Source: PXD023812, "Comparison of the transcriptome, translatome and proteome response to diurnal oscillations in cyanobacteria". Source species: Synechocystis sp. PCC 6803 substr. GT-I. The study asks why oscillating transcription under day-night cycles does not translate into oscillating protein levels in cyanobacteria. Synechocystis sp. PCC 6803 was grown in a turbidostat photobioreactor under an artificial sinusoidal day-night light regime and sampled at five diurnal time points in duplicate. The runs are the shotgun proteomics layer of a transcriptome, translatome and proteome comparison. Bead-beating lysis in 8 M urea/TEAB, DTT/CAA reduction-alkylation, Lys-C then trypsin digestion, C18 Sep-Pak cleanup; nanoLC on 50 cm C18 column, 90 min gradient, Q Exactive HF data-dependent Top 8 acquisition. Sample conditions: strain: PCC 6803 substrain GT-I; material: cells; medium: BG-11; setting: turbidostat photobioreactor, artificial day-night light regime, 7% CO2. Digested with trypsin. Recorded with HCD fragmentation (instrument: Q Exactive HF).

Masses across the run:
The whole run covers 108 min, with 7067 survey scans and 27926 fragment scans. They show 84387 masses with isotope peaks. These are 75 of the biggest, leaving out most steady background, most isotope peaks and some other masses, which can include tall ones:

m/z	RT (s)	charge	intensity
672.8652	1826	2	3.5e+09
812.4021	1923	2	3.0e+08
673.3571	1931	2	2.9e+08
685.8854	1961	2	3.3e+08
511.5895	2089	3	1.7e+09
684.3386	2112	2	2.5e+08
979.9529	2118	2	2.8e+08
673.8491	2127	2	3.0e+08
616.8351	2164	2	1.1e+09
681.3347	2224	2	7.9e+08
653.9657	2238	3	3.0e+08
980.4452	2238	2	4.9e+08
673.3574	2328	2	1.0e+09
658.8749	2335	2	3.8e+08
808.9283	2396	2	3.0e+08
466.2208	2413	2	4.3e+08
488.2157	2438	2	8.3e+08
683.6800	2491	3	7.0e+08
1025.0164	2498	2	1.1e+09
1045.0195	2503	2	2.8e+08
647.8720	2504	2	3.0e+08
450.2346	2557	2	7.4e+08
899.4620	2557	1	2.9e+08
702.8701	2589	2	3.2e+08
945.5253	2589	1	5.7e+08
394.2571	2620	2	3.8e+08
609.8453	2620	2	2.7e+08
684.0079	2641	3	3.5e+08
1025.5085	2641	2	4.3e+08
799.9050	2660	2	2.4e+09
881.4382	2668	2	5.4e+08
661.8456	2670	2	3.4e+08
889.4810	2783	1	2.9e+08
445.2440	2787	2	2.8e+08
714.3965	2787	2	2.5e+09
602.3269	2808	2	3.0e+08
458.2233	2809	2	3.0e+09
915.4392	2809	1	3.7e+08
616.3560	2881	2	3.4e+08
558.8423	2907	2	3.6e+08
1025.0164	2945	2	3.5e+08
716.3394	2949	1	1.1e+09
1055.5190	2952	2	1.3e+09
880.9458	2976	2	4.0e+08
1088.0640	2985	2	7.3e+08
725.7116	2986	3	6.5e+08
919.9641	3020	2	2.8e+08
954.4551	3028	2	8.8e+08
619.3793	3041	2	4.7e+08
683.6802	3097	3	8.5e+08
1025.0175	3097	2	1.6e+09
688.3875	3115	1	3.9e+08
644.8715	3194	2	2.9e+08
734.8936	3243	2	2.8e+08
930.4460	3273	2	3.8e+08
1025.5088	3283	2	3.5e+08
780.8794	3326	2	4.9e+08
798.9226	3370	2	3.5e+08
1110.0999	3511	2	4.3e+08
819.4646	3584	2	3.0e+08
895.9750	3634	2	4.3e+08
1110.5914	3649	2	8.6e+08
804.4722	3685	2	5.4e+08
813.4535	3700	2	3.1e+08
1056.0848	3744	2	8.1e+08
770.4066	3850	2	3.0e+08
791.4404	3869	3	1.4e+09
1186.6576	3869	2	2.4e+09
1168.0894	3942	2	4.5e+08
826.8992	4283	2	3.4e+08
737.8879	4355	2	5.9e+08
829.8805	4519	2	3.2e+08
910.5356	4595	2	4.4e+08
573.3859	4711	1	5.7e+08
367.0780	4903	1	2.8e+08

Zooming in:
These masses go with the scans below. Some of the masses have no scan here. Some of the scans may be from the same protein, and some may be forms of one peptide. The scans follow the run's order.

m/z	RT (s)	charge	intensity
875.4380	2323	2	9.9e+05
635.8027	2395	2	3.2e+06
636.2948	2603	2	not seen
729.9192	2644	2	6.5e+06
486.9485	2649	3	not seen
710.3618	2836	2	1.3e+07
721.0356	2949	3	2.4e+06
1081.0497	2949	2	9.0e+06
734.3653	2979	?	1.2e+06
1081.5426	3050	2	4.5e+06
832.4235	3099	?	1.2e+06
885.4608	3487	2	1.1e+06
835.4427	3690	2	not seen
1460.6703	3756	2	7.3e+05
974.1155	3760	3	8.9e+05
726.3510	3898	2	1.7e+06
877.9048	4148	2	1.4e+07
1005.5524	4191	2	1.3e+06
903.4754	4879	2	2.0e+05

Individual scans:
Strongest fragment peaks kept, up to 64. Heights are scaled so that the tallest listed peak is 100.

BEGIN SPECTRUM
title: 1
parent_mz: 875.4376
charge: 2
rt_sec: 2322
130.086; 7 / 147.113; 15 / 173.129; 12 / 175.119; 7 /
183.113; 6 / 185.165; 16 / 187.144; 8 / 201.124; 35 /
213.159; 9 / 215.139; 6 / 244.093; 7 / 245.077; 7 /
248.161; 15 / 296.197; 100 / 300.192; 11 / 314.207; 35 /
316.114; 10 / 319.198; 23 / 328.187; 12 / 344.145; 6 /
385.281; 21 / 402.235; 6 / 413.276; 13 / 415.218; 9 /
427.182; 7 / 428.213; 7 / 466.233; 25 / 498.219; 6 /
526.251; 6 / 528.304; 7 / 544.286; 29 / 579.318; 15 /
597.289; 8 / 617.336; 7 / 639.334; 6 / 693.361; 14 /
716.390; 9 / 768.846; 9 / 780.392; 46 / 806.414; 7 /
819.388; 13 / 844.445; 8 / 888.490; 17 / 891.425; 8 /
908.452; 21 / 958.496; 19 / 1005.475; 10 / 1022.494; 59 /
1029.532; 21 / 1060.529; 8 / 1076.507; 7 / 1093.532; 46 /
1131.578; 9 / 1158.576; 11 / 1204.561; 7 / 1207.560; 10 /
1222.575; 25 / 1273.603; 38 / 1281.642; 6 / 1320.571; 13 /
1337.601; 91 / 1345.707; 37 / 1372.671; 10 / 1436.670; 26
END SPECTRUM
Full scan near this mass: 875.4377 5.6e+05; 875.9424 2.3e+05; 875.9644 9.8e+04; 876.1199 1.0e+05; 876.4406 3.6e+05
Peak annotations: 147.113 y1+ | 248.161 y2+ | 319.198 y3+ | 466.233 y4+ | 579.318 y5+ | 693.361 y6+ | 780.392 y7+ | 908.452 y8+ | 1022.494 y9+ | 1093.532 y10+ | 1222.575 y11+ | 1337.601 y12+ | 1436.670 y13+ | 201.124 b2+ | 314.207 b3+ | 413.276 b4+ | 528.304 b5+ | 130.086 y1-NH3+ | 402.235 y4-CH4SO+ | 716.390 y7-CH4SO+ | 891.425 y8-NH3+ | 958.496 y9-CH4SO+ | 1005.475 y9-NH3+ | 1029.532 y10-CH4SO+ | 1076.507 y10-NH3+ | 1158.576 y11-CH4SO+ | 1204.561 y11-H2O+ | 1273.603 y12-CH4SO+ | 1320.571 y12-NH3+ | 1372.671 y13-CH4SO+ | 183.113 b2-H2O+ | 296.197 b3-H2O+ | 639.334 b6-H2O+ | 173.129 a2+ | 385.281 a4+ | 185.165 LV-CO internal | 213.159 LV internal | 245.077 DE internal | 300.192 SLV internal | 316.114 DEA internal | 328.187 LVD internal | 344.145 VDE internal | 415.218 SLVD internal
What it could be:
1. LSLVDEANQSNLM[Oxidation]ATK: very strong

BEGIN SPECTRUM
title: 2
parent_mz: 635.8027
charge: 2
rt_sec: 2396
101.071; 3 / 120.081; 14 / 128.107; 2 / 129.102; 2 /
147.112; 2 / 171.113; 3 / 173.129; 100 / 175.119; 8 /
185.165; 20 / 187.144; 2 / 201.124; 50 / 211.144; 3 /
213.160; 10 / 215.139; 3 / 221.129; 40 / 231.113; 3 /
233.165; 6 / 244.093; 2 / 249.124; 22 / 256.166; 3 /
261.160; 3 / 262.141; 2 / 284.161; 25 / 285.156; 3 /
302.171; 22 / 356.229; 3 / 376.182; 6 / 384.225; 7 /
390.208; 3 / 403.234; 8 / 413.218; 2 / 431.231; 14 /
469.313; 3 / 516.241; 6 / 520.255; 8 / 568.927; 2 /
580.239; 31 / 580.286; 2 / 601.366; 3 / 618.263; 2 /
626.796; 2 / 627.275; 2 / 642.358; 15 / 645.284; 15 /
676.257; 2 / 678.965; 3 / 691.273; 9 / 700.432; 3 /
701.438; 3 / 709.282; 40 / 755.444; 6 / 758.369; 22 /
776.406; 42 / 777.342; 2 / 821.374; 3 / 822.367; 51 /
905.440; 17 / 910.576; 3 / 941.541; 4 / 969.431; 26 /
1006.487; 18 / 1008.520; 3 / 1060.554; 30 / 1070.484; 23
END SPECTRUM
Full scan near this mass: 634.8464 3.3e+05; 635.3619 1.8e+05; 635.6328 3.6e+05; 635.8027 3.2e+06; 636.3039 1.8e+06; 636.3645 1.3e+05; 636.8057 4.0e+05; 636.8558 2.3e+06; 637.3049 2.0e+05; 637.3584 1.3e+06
Peak annotations: 147.112 y1+ | 262.141 y2+ | 376.182 y3+ | 580.239 y5+ | 709.282 y6+ | 822.367 y7+ | 969.431 y8+ | 1070.484 y9+ | 201.124 b2+ | 302.171 b3+ | 129.102 y1-H2O+ | 516.241 y5-CH4SO+ | 645.284 y6-CH4SO+ | 691.273 y6-H2O+ | 758.369 y7-CH4SO+ | 905.440 y8-CH4SO+ | 1006.487 y9-CH4SO+ | 284.161 b3-H2O+ | 431.231 b4-H2O+ | 173.129 a2+ | 626.796 p-H2O++ | 187.144 LT-CO internal | 215.139 LT internal | 221.129 TF-CO internal | 231.113 TF-H2O internal | 233.165 FL-CO internal | 249.124 TF internal | 261.160 FL internal | 120.081 immonium F
What it could be:
1. SLTFLEGM[Oxidation]NDK: very strong
Another precursor seems to contribute: GADDPIVVAGNIK [z=2] - 244.093 b3+ | 601.366 y6+ | 700.432 y7+ | 910.576 y9+

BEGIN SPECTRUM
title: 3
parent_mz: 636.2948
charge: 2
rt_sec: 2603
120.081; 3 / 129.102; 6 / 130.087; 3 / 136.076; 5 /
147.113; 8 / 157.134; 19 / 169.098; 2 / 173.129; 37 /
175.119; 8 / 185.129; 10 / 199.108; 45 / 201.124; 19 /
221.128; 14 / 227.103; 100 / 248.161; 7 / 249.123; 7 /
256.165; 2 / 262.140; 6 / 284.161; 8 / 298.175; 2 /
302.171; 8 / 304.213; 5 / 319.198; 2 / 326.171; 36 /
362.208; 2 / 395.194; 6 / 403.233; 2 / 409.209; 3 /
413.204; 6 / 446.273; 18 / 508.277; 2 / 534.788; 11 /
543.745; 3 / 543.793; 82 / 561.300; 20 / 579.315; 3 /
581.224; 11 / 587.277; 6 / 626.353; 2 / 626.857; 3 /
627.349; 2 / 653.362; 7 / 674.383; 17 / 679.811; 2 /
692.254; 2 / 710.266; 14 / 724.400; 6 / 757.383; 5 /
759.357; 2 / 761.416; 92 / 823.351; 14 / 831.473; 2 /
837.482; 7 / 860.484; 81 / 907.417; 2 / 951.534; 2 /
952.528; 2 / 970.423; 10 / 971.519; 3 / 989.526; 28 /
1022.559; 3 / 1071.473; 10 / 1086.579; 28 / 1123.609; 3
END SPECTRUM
Compared with scan 2, the neutral mass is about 0.98 Da heavier. Recurring here: scan 2's b2+, b3+, y1+ and y2+. Moved by the same mass: scan 2's y5+ to 581.224, y6+ to 710.266, y7+ to 823.351, y8+ to 970.423, y9+ to 1071.473.
Peak annotations: 147.113 y1+ | 262.140 y2+ | 581.224 y5+ | 710.266 y6+ | 823.351 y7+ | 970.423 y8+ | 1071.473 y9+ | 201.124 b2+ | 302.171 b3+ | 129.102 y1-H2O+ | 130.087 y1-NH3+ | 692.254 y6-H2O+ | 759.357 y7-CH4SO+ | 284.161 b3-H2O+ | 173.129 a2+ | 120.081 immonium F
What it could be:
1. SLTFLEGM[Oxidation]N[Deamidated]DK: strong

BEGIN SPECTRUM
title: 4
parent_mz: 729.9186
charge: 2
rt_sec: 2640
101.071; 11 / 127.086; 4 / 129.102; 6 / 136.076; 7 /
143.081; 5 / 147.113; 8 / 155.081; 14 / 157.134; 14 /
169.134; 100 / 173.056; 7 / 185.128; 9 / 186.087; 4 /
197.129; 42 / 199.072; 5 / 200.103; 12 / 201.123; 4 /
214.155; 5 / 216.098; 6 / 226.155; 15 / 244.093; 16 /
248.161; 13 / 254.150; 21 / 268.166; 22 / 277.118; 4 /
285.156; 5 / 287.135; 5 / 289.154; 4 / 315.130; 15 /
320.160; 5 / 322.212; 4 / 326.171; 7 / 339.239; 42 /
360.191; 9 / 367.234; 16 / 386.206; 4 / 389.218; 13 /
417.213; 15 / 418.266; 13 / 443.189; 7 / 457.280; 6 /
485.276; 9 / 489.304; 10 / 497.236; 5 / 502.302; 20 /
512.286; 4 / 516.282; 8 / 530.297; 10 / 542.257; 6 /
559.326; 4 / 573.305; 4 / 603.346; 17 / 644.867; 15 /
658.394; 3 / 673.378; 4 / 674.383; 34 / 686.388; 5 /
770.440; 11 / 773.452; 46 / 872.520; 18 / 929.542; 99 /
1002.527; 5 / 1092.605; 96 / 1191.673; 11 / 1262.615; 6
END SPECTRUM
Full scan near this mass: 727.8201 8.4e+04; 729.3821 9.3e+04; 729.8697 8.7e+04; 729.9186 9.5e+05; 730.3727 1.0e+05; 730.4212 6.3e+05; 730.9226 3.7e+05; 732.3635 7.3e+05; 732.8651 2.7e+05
Peak annotations: 147.113 y1+ | 248.161 y2+ | 418.266 y4+ | 489.304 y5+ | 603.346 y6+ | 674.383 y7+ | 773.452 y8+ | 872.520 y9+ | 929.542 y10+ | 1092.605 y11+ | 1191.673 y12+ | 644.867 y13++ | 673.378 y14++ | 268.166 b3+ | 367.234 b4+ | 530.297 b5+ | 686.388 b7+ | 129.102 y1-H2O+ | 512.286 b5-H2O+ | 339.239 a4+ | 502.302 a5+ | 658.394 a7+ | 127.086 GP-CO internal | 155.081 GP internal | 169.134 PV-CO internal | 186.087 AN internal | 197.129 PV internal | 254.150 GPV internal | 285.156 VAN internal | 320.160 VYG internal | 360.191 PVY internal | 417.213 GPVY internal | 516.282 PVYGV internal | 136.076 immonium Y
What it could be:
1. LGPVYGVVANAGITK: very strong

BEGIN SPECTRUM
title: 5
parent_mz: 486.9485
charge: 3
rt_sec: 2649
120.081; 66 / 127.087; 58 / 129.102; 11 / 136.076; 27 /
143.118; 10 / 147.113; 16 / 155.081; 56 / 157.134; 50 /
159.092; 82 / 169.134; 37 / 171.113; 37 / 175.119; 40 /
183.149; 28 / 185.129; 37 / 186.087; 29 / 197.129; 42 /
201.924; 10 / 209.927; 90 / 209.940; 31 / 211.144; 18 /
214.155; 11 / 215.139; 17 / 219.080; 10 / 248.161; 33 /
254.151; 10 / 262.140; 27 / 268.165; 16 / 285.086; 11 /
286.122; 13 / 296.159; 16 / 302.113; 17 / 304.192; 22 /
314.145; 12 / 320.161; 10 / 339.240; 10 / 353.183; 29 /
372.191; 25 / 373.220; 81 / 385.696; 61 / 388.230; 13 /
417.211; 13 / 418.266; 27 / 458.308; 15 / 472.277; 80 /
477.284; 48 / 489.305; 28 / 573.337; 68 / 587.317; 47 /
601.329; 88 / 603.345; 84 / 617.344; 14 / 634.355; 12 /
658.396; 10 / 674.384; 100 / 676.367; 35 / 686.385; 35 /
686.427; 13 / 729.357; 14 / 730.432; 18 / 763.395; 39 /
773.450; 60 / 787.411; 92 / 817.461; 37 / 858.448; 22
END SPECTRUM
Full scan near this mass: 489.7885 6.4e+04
Same neutral mass as scan 4, at another charge and at about the same time. The peaks in common include that scan's b7+, y1+, y2+, y4+, y5+, y6+, y7+ and y8+.
Peak annotations: 147.113 y1+ | 248.161 y2+ | 418.266 y4+ | 489.305 y5+ | 603.345 y6+ | 674.384 y7+ | 773.450 y8+ | 171.113 b2+ | 268.165 b3+ | 587.317 b6+ | 686.385 b7+ | 129.102 y1-H2O+ | 472.277 y5-NH3+ | 143.118 a2+ | 658.396 a7+ | 254.151 GPV internal | 314.145 ANAG internal | 320.161 VYG internal | 417.211 GPVY internal | 136.076 immonium Y
What it could be:
1. LGPVYGVVANAGITK: very strong
Another precursor seems to contribute: LAWDIPTR [z=2] - 175.119 y1+ | 185.129 b2+ | 373.220 y3+ | 601.329 y5+ | 787.411 y6+ | 858.448 y7+

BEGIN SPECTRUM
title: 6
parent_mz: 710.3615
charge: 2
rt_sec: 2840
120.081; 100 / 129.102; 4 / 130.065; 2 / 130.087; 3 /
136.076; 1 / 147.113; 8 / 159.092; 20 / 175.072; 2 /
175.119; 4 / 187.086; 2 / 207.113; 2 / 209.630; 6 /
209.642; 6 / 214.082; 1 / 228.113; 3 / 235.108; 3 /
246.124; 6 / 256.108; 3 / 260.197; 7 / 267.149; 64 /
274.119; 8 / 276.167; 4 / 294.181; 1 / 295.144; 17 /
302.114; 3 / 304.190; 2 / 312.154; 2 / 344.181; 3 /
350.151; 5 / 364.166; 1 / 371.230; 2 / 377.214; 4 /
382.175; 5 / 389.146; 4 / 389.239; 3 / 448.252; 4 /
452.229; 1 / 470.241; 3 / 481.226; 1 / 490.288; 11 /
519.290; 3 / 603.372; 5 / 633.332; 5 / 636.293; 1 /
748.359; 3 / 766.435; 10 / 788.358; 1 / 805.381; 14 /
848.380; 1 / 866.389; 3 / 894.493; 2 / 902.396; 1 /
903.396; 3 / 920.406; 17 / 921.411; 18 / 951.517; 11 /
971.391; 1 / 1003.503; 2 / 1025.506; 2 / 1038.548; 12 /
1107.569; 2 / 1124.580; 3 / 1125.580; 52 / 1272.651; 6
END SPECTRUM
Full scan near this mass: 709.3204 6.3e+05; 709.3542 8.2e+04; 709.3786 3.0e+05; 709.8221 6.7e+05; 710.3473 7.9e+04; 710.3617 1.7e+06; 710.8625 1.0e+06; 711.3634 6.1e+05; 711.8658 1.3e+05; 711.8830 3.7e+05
Peak annotations: 147.113 y1+ | 260.197 y2+ | 389.239 y3+ | 490.288 y4+ | 603.372 y5+ | 766.435 y6+ | 894.493 y7+ | 951.517 y8+ | 1038.548 y9+ | 1125.580 y10+ | 1272.651 y11+ | 295.144 b2+ | 382.175 b3+ | 129.102 y1-H2O+ | 130.087 y1-NH3+ | 371.230 y3-H2O+ | 1107.569 y10-H2O+ | 364.166 b3-H2O+ | 267.149 a2+ | 175.072 SS internal | 207.113 FS-CO internal | 235.108 FS internal | 344.181 LTE internal | 120.081 immonium F | 136.076 immonium Y
What it could be:
1. FFSSGQYLTELK: very strong

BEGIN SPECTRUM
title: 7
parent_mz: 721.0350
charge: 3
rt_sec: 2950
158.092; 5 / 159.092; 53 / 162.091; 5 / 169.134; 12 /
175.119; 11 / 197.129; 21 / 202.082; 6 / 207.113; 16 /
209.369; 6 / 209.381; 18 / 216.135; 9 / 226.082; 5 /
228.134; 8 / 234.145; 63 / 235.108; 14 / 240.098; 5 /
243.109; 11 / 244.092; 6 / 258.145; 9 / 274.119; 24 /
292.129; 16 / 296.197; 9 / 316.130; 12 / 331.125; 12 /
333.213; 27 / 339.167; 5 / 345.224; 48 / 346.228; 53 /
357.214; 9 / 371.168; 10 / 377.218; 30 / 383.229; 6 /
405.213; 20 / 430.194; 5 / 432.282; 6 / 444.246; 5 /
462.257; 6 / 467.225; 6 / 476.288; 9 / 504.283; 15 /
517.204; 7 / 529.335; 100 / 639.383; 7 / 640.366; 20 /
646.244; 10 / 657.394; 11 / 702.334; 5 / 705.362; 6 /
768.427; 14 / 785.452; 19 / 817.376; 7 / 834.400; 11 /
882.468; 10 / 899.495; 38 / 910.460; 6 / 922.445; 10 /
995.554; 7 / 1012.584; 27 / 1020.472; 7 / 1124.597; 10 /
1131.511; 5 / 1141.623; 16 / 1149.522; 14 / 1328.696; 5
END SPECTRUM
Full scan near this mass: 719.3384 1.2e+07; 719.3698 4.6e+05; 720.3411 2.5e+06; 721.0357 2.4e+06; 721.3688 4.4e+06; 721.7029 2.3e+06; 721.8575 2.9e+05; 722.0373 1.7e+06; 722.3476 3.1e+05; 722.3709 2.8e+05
Peak annotations: 234.145 y2+ | 333.213 y3+ | 432.282 y4+ | 529.335 y5+ | 657.394 y6+ | 785.452 y7+ | 899.495 y8+ | 1012.584 y9+ | 1141.623 y10+ | 235.108 b2+ | 292.129 b3+ | 405.213 b4+ | 504.283 b5+ | 705.362 b7+ | 834.400 b8+ | 1020.472 b9+ | 1149.522 b10+ | 216.135 y2-H2O+ | 639.383 y6-H2O+ | 640.366 y6-NH3+ | 768.427 y7-NH3+ | 882.468 y8-NH3+ | 995.554 y9-NH3+ | 1124.597 y10-NH3+ | 274.119 b3-H2O+ | 817.376 b8-NH3+ | 1131.511 b10-H2O+ | 207.113 a2+ | 377.218 a4+ | 476.288 a5+ | 169.134 PV-CO internal | 197.129 PV internal | 202.082 SN internal | 226.082 NE-H2O internal | 228.134 LN internal | 243.109 NQ internal | 244.092 NE internal | 258.145 SGI internal | 296.197 PVV internal | 316.130 EW internal | 331.125 SNE internal | 357.214 SGIV internal | 371.168 NQQ internal | 383.229 PVVS internal | 430.194 VSNE internal | 517.204 SNEW internal | 159.092 immonium W
What it could be:
1. FSGIVSNEWELNQQPVVSK: very strong

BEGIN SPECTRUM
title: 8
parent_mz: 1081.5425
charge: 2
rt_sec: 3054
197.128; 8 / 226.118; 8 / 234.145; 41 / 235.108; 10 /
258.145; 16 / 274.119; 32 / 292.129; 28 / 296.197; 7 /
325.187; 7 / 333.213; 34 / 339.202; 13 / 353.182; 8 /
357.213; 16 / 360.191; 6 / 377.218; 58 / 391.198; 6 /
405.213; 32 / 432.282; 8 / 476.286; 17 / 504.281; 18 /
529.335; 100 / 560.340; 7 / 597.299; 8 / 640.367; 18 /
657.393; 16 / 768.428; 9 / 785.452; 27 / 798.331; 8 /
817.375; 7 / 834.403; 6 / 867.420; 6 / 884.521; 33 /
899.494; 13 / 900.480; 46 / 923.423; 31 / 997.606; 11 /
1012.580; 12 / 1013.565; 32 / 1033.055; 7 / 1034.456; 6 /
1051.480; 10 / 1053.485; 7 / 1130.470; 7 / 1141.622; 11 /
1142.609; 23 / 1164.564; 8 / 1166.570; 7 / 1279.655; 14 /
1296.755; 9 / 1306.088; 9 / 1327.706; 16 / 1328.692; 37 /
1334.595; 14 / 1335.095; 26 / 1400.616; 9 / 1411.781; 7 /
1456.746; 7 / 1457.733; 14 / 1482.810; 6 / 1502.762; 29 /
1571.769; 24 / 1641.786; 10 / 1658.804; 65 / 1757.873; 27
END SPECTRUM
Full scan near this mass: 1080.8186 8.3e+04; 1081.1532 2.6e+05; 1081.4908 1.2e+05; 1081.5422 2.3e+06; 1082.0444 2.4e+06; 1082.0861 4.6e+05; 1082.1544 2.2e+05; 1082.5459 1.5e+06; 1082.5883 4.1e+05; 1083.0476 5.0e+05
Against scan 7, this peptide measures about 0.99 Da heavier. Recurring here: scan 7's b5+, b8+, y2+, y3+, y4+, y5+, y6+ and y7+. Shifted by that mass: scan 7's y8+ to 900.480, y9+ to 1013.565, y10+ to 1142.609.
Peak annotations: 234.145 y2+ | 333.213 y3+ | 432.282 y4+ | 529.335 y5+ | 657.393 y6+ | 785.452 y7+ | 900.480 y8+ | 1013.565 y9+ | 1142.609 y10+ | 1328.692 y11+ | 1457.733 y12+ | 1571.769 y13+ | 1658.804 y14+ | 1757.873 y15+ | 235.108 b2+ | 292.129 b3+ | 405.213 b4+ | 504.281 b5+ | 834.403 b8+ | 640.367 y6-NH3+ | 768.428 y7-NH3+ | 1641.786 y14-NH3+ | 274.119 b3-H2O+ | 817.375 b8-NH3+ | 377.218 a4+ | 476.286 a5+ | 197.128 PV internal | 226.118 QP internal | 258.145 SGI internal | 296.197 PVV internal | 325.187 QPV internal | 357.213 SGIV internal
What it could be:
1. FSGIVSNEWELN[Deamidated]QQPVVSK: strong

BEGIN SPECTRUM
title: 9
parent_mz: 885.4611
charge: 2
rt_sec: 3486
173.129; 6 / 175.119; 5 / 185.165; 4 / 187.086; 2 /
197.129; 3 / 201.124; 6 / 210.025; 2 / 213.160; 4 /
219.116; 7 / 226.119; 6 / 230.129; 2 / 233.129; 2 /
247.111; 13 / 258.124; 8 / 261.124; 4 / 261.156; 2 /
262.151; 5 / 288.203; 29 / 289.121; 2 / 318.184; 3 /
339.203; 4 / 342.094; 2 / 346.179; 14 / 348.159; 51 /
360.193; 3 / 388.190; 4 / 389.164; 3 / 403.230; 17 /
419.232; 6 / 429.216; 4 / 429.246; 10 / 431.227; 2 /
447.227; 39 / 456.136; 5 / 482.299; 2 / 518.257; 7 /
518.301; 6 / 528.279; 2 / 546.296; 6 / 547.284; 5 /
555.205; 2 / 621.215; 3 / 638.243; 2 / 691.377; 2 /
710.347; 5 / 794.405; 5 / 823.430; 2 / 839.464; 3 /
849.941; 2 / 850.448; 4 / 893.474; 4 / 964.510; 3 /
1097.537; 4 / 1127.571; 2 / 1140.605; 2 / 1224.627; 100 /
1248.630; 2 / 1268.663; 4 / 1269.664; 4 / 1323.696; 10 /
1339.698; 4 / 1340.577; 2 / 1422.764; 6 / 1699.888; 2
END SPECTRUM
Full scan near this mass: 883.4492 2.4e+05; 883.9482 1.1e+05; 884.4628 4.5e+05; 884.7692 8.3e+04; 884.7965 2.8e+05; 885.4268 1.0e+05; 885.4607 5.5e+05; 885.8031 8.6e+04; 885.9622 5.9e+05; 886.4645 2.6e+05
Peak annotations: 175.119 y1+ | 288.203 y2+ | 403.230 y3+ | 518.257 y4+ | 794.405 y6+ | 893.474 y7+ | 964.510 y8+ | 1127.571 y9+ | 1224.627 y10+ | 1323.696 y11+ | 1422.764 y12+ | 201.124 b2+ | 348.159 b3+ | 447.227 b4+ | 546.296 b5+ | 429.216 b4-H2O+ | 482.299 b5-CH4SO+ | 173.129 a2+ | 419.232 a4+ | 518.301 a5+ | 197.129 VP internal | 219.116 M[Oxidation]V-CO internal | 233.129 PY-CO internal | 247.111 M[Oxidation]V internal | 261.124 PY internal | 346.179 M[Oxidation]VV internal | 360.193 IM[Oxidation]V internal | 431.227 VPYA internal
What it could be:
1. SIM[Oxidation]VVPYAVYLN[Deamidated]DIR: very strong

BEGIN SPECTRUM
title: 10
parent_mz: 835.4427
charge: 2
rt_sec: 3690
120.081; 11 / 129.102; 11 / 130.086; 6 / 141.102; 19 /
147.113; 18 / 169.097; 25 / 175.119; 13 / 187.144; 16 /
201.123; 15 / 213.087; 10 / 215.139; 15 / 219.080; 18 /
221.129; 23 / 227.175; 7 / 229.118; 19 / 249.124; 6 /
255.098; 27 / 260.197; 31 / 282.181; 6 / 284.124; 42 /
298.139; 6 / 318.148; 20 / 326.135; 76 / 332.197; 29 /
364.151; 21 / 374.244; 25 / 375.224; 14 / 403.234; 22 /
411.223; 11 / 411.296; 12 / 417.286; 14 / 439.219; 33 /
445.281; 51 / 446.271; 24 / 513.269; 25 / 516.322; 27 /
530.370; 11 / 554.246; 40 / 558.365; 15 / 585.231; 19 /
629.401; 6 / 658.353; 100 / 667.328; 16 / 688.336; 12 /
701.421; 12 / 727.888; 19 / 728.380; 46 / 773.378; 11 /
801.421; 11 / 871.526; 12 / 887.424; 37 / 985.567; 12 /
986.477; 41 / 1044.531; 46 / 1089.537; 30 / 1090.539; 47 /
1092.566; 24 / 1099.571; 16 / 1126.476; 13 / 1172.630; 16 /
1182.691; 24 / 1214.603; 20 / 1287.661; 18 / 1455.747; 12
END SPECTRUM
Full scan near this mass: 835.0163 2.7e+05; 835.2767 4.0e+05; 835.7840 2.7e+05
Peak annotations: 147.113 y1+ | 260.197 y2+ | 375.224 y3+ | 701.421 y6+ | 871.526 y8+ | 1172.630 y10+ | 1287.661 y11+ | 1455.747 y13+ | 728.380 y13++ | 215.139 b2+ | 129.102 y1-H2O+ | 130.086 y1-NH3+ | 187.144 a2+
What it could be:
1. LTPADWDAVLNVN[Deamidated]LK: moderate
2. LTPADWDAVLN[Deamidated]VNLK: very weak
The site of the modification is ambiguous.

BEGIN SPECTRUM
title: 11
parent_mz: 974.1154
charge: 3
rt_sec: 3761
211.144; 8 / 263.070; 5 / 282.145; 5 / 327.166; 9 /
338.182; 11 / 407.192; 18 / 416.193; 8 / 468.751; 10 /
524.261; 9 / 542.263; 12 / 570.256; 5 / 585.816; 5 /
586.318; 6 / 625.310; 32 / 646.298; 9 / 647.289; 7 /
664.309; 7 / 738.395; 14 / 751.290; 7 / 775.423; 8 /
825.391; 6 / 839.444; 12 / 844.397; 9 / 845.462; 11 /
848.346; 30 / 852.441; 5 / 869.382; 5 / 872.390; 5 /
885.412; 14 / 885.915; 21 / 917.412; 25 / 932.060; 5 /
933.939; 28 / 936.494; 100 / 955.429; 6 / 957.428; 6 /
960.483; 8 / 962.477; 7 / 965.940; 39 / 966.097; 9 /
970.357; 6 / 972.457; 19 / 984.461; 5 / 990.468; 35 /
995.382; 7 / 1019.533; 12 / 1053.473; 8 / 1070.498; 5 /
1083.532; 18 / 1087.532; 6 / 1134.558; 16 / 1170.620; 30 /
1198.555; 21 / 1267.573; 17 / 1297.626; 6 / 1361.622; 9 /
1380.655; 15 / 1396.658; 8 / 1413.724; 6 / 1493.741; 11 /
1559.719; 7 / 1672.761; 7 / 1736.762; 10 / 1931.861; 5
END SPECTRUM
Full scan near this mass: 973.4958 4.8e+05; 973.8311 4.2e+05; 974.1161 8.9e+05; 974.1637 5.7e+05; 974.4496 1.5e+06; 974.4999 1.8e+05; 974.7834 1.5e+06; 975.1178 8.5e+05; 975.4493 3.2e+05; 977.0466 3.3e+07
Peak annotations: 338.182 y2+ | 524.261 y3+ | 625.310 y4+ | 738.395 y5+ | 839.444 y6+ | 936.494 y7+ | 468.751 y7++ | 1083.532 y8+ | 542.263 y8++ | 1198.555 y9+ | 1361.622 y10+ | 1736.762 y13+ | 917.412 y14++ | 965.940 y15++ | 327.166 b4+ | 990.468 b10+ | 1087.532 b11+ | 1396.658 b14+ | 1559.719 b15+ | 1019.533 y8-CH4SO+ | 1134.558 y9-CH4SO+ | 1297.626 y10-CH4SO+ | 1672.761 y13-CH4SO+ | 885.412 y14-CH4SO++ | 933.939 y15-CH4SO++ | 957.428 y15-NH3++ | 872.390 b9-NH3+ | 972.457 b10-H2O+ | 1070.498 b11-NH3+ | 962.477 a10+ | 263.070 DM[Oxidation] internal | 407.192 PPPD internal | 416.193 PFGN internal | 570.256 PPPDY internal | 664.309 PFGNFT internal | 751.290 PPDYYD internal | 885.915 y14-CH4SO++ isotope
What it could be:
1. GAPTPFGNFTPPPDYYDM[Oxidation]PTITWYR: very strong

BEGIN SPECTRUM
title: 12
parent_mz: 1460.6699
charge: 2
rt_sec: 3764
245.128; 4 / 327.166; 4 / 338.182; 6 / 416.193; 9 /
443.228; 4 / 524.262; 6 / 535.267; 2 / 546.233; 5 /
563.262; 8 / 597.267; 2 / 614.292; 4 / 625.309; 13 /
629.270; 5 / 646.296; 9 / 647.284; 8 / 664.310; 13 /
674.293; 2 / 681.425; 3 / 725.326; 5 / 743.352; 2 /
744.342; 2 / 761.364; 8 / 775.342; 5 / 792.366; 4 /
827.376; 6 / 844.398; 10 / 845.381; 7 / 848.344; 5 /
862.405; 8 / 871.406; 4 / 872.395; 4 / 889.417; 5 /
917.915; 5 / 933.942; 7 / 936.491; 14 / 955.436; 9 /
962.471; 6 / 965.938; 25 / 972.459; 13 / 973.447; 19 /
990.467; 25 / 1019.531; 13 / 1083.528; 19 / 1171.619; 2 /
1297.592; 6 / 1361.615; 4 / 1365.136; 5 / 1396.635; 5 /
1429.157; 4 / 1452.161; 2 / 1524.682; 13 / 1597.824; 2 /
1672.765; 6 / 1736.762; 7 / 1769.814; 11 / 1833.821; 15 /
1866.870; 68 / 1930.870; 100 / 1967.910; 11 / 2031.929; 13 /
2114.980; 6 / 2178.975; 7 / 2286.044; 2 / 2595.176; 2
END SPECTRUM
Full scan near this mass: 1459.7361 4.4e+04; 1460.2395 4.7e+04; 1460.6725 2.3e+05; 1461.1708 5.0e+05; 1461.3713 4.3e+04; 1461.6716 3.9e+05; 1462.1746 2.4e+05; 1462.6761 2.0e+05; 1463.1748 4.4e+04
Same neutral mass as scan 11, in a different charge state and at about the same time. Shared peaks include that scan's y2+, y3+, y4+, y7+, y8+, y10+, y13+ and y15++.
Peak annotations: 338.182 y2+ | 524.262 y3+ | 625.309 y4+ | 936.491 y7+ | 1083.528 y8+ | 1361.615 y10+ | 1524.682 y11+ | 1736.762 y13+ | 1833.821 y14+ | 1930.870 y15+ | 965.938 y15++ | 2031.929 y16+ | 2178.975 y17+ | 1297.592 y21++ | 327.166 b4+ | 889.417 b9+ | 990.467 b10+ | 1019.531 y8-CH4SO+ | 1672.765 y13-CH4SO+ | 1769.814 y14-CH4SO+ | 1866.870 y15-CH4SO+ | 933.942 y15-CH4SO++ | 1967.910 y16-CH4SO+ | 2114.980 y17-CH4SO+ | 2286.044 y19-CH4SO+ | 725.326 b8-NH3+ | 871.406 b9-H2O+ | 872.395 b9-NH3+ | 972.459 b10-H2O+ | 973.447 b10-NH3+ | 962.471 a10+ | 1452.161 p-NH3++ | 245.128 PF internal | 416.193 PFGN internal | 443.228 PTPF internal | 563.262 PFGNF internal | 614.292 PTPFGN internal | 664.310 PFGNFT internal
What it could be:
1. GAPTPFGNFTPPPDYYDM[Oxidation]PTITWYR: very strong

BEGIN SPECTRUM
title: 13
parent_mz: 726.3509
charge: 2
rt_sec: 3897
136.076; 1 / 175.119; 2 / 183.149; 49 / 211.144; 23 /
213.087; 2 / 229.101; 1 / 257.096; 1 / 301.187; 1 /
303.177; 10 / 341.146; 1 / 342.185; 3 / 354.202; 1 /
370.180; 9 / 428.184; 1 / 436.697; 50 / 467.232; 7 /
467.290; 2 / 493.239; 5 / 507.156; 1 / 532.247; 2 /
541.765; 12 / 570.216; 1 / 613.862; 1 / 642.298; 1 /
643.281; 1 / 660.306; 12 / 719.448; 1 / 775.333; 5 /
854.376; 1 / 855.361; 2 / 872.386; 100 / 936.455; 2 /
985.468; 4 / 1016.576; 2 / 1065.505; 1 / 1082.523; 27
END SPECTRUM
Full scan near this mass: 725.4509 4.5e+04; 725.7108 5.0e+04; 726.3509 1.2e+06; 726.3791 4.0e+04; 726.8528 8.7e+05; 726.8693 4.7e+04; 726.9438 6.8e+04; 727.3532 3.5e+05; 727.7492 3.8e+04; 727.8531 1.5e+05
Peak annotations: 175.119 y1+ | 303.177 y3+ | 532.247 y5+ | 660.306 y6+ | 775.333 y7+ | 872.386 y8+ | 436.697 y8++ | 985.468 y9+ | 493.239 y9++ | 1082.523 y10+ | 541.765 y10++ | 257.096 b2+ | 370.180 b3+ | 467.232 b4+ | 642.298 y6-H2O+ | 643.281 y6-NH3+ | 854.376 y8-H2O+ | 855.361 y8-NH3+ | 428.184 y8-NH3++ | 1065.505 y10-NH3+ | 229.101 a2+ | 342.185 a3+ | 183.149 IP-CO internal | 211.144 IP internal | 213.087 PD internal | 341.146 PDQ internal | 570.216 PDQND internal
What it could be:
1. C[Pyro-carbamidomethyl]LIPLPDQNDGAR: moderate

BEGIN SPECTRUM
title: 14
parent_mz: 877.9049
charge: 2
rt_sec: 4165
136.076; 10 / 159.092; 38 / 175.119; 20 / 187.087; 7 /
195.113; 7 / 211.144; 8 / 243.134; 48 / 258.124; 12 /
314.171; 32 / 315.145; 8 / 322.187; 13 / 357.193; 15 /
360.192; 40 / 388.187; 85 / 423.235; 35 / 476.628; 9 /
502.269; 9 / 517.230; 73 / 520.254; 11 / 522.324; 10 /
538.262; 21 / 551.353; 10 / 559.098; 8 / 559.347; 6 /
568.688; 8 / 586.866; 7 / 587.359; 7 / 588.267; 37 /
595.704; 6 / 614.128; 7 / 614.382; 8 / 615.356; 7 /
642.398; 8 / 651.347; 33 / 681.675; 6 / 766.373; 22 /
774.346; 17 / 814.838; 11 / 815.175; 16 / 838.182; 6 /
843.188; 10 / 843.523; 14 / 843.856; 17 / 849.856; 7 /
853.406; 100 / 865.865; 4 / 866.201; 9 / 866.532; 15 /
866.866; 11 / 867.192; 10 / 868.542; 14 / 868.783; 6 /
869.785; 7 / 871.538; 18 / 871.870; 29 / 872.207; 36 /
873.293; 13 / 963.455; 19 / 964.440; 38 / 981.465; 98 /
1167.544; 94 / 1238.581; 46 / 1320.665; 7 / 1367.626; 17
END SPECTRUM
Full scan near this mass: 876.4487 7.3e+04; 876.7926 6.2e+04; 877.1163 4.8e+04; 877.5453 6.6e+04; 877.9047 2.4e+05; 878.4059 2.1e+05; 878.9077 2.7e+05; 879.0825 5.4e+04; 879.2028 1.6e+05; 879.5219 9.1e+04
Peak annotations: 175.119 y1+ | 322.187 y2+ | 423.235 y3+ | 538.262 y4+ | 651.347 y5+ | 766.373 y6+ | 853.406 y7+ | 981.465 y8+ | 1167.544 y9+ | 1238.581 y10+ | 1367.626 y11+ | 388.187 b3+ | 517.230 b4+ | 588.267 b5+ | 774.346 b6+ | 520.254 y4-H2O+ | 963.455 y8-H2O+ | 964.440 y8-NH3+ | 360.192 a3+ | 243.134 IE internal | 258.124 AW internal | 314.171 IEA internal | 315.145 WQ internal | 136.076 immonium Y | 159.092 immonium W
What it could be:
1. [Gln->pyro-Glu]-QYIEAWQSDLDTFR: very strong

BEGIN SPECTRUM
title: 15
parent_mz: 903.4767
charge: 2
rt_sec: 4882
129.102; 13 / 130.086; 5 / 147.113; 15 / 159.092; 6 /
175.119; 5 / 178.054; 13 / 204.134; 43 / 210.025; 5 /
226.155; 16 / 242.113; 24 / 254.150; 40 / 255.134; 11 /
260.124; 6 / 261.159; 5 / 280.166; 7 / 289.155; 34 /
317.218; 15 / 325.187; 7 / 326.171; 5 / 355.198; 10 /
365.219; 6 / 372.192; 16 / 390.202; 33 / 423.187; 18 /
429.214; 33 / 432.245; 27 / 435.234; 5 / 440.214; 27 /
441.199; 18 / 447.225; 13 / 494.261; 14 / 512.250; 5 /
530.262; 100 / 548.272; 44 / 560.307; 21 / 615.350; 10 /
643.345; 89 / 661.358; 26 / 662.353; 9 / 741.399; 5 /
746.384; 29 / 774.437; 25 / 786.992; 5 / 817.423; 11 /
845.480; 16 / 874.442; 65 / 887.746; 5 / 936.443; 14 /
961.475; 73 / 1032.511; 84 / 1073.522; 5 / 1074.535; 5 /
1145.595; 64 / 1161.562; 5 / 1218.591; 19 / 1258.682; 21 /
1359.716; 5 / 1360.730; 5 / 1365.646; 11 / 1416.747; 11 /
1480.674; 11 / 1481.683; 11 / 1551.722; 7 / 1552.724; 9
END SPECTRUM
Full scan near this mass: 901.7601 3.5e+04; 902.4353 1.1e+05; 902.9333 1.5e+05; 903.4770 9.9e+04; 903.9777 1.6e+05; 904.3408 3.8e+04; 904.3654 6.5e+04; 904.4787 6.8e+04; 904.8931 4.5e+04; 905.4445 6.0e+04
Peak annotations: 147.113 y1+ | 204.134 y2+ | 317.218 y3+ | 432.245 y4+ | 560.307 y5+ | 746.384 y6+ | 817.423 y7+ | 874.442 y8+ | 961.475 y9+ | 1032.511 y10+ | 1145.595 y11+ | 1258.682 y12+ | 1359.716 y13+ | 1416.747 y14+ | 289.155 b2+ | 390.202 b3+ | 447.225 b4+ | 548.272 b5+ | 661.358 b6+ | 774.437 b7+ | 845.480 b8+ | 129.102 y1-H2O+ | 130.086 y1-NH3+ | 372.192 b3-H2O+ | 429.214 b4-H2O+ | 530.262 b5-H2O+ | 643.345 b6-H2O+ | 261.159 a2+ | 242.113 TGT-H2O internal | 260.124 TGT internal | 159.092 immonium W | 1360.730 y13+ isotope
What it could be:
1. [Formyl]-FITGTLLASGAWQDLGK: moderate
2. FIT[Formyl]GTLLASGAWQDLGK: very weak
The site of the modification is ambiguous.

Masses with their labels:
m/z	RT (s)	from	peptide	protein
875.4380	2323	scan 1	LSLVDEANQSNLM[Oxidation]ATK	Slr1940 protein (P74500)
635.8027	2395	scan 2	SLTFLEGM[Oxidation]NDK	Slr0552 protein (Q55514)
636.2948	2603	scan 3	SLTFLEGM[Oxidation]N[Deamidated]DK	Slr0552 protein (Q55514)
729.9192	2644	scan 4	LGPVYGVVANAGITK	phaB
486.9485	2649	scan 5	LGPVYGVVANAGITK	phaB
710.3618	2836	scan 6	FFSSGQYLTELK	Sll1306 protein (P73597)
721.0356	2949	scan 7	FSGIVSNEWELNQQPVVSK	Slr0552 protein (Q55514)
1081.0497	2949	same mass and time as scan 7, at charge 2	FSGIVSNEWELNQQPVVSK	Slr0552 protein (Q55514)
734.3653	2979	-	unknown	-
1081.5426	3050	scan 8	FSGIVSNEWELN[Deamidated]QQPVVSK	Slr0552 protein (Q55514)
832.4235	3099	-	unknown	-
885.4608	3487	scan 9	SIM[Oxidation]VVPYAVYLN[Deamidated]DIR	Sll1306 protein (P73597)
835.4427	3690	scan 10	LTPADWDAVLNVN[Deamidated]LK (site uncertain)	phaB
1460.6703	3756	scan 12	GAPTPFGNFTPPPDYYDM[Oxidation]PTITWYR	Sll1306 protein (P73597)
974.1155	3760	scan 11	GAPTPFGNFTPPPDYYDM[Oxidation]PTITWYR	Sll1306 protein (P73597)
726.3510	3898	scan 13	C[Pyro-carbamidomethyl]LIPLPDQNDGAR (uncertain)	Slr0552 protein (Q55514), if the peptide is right
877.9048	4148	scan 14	[Gln->pyro-Glu]-QYIEAWQSDLDTFR	Slr0552 protein (Q55514)
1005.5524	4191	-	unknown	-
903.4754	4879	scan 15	[Formyl]-FITGTLLASGAWQDLGK (site uncertain)	Slr0552 protein (Q55514)

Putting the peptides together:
- Scans 2, 3, 7, 8, 14 and 15: 4 peptides of Slr0552 protein (slr0552, Q55514). These scans cover residues 42-60, 79-89, 135-151 and 213-226 of its 244 residues. Scan 13 may belong here too.
- Scans 4, 5 and 10: 2 peptides of Acetoacetyl-CoA reductase (phaB, P73826). These scans cover residues 73-87 and 94-108 of its 240 residues.
- Scans 6, 9, 11 and 12: 3 peptides of Sll1306 protein (sll1306, P73597). These scans cover residues 65-89, 218-232 and 238-249 of its 335 residues.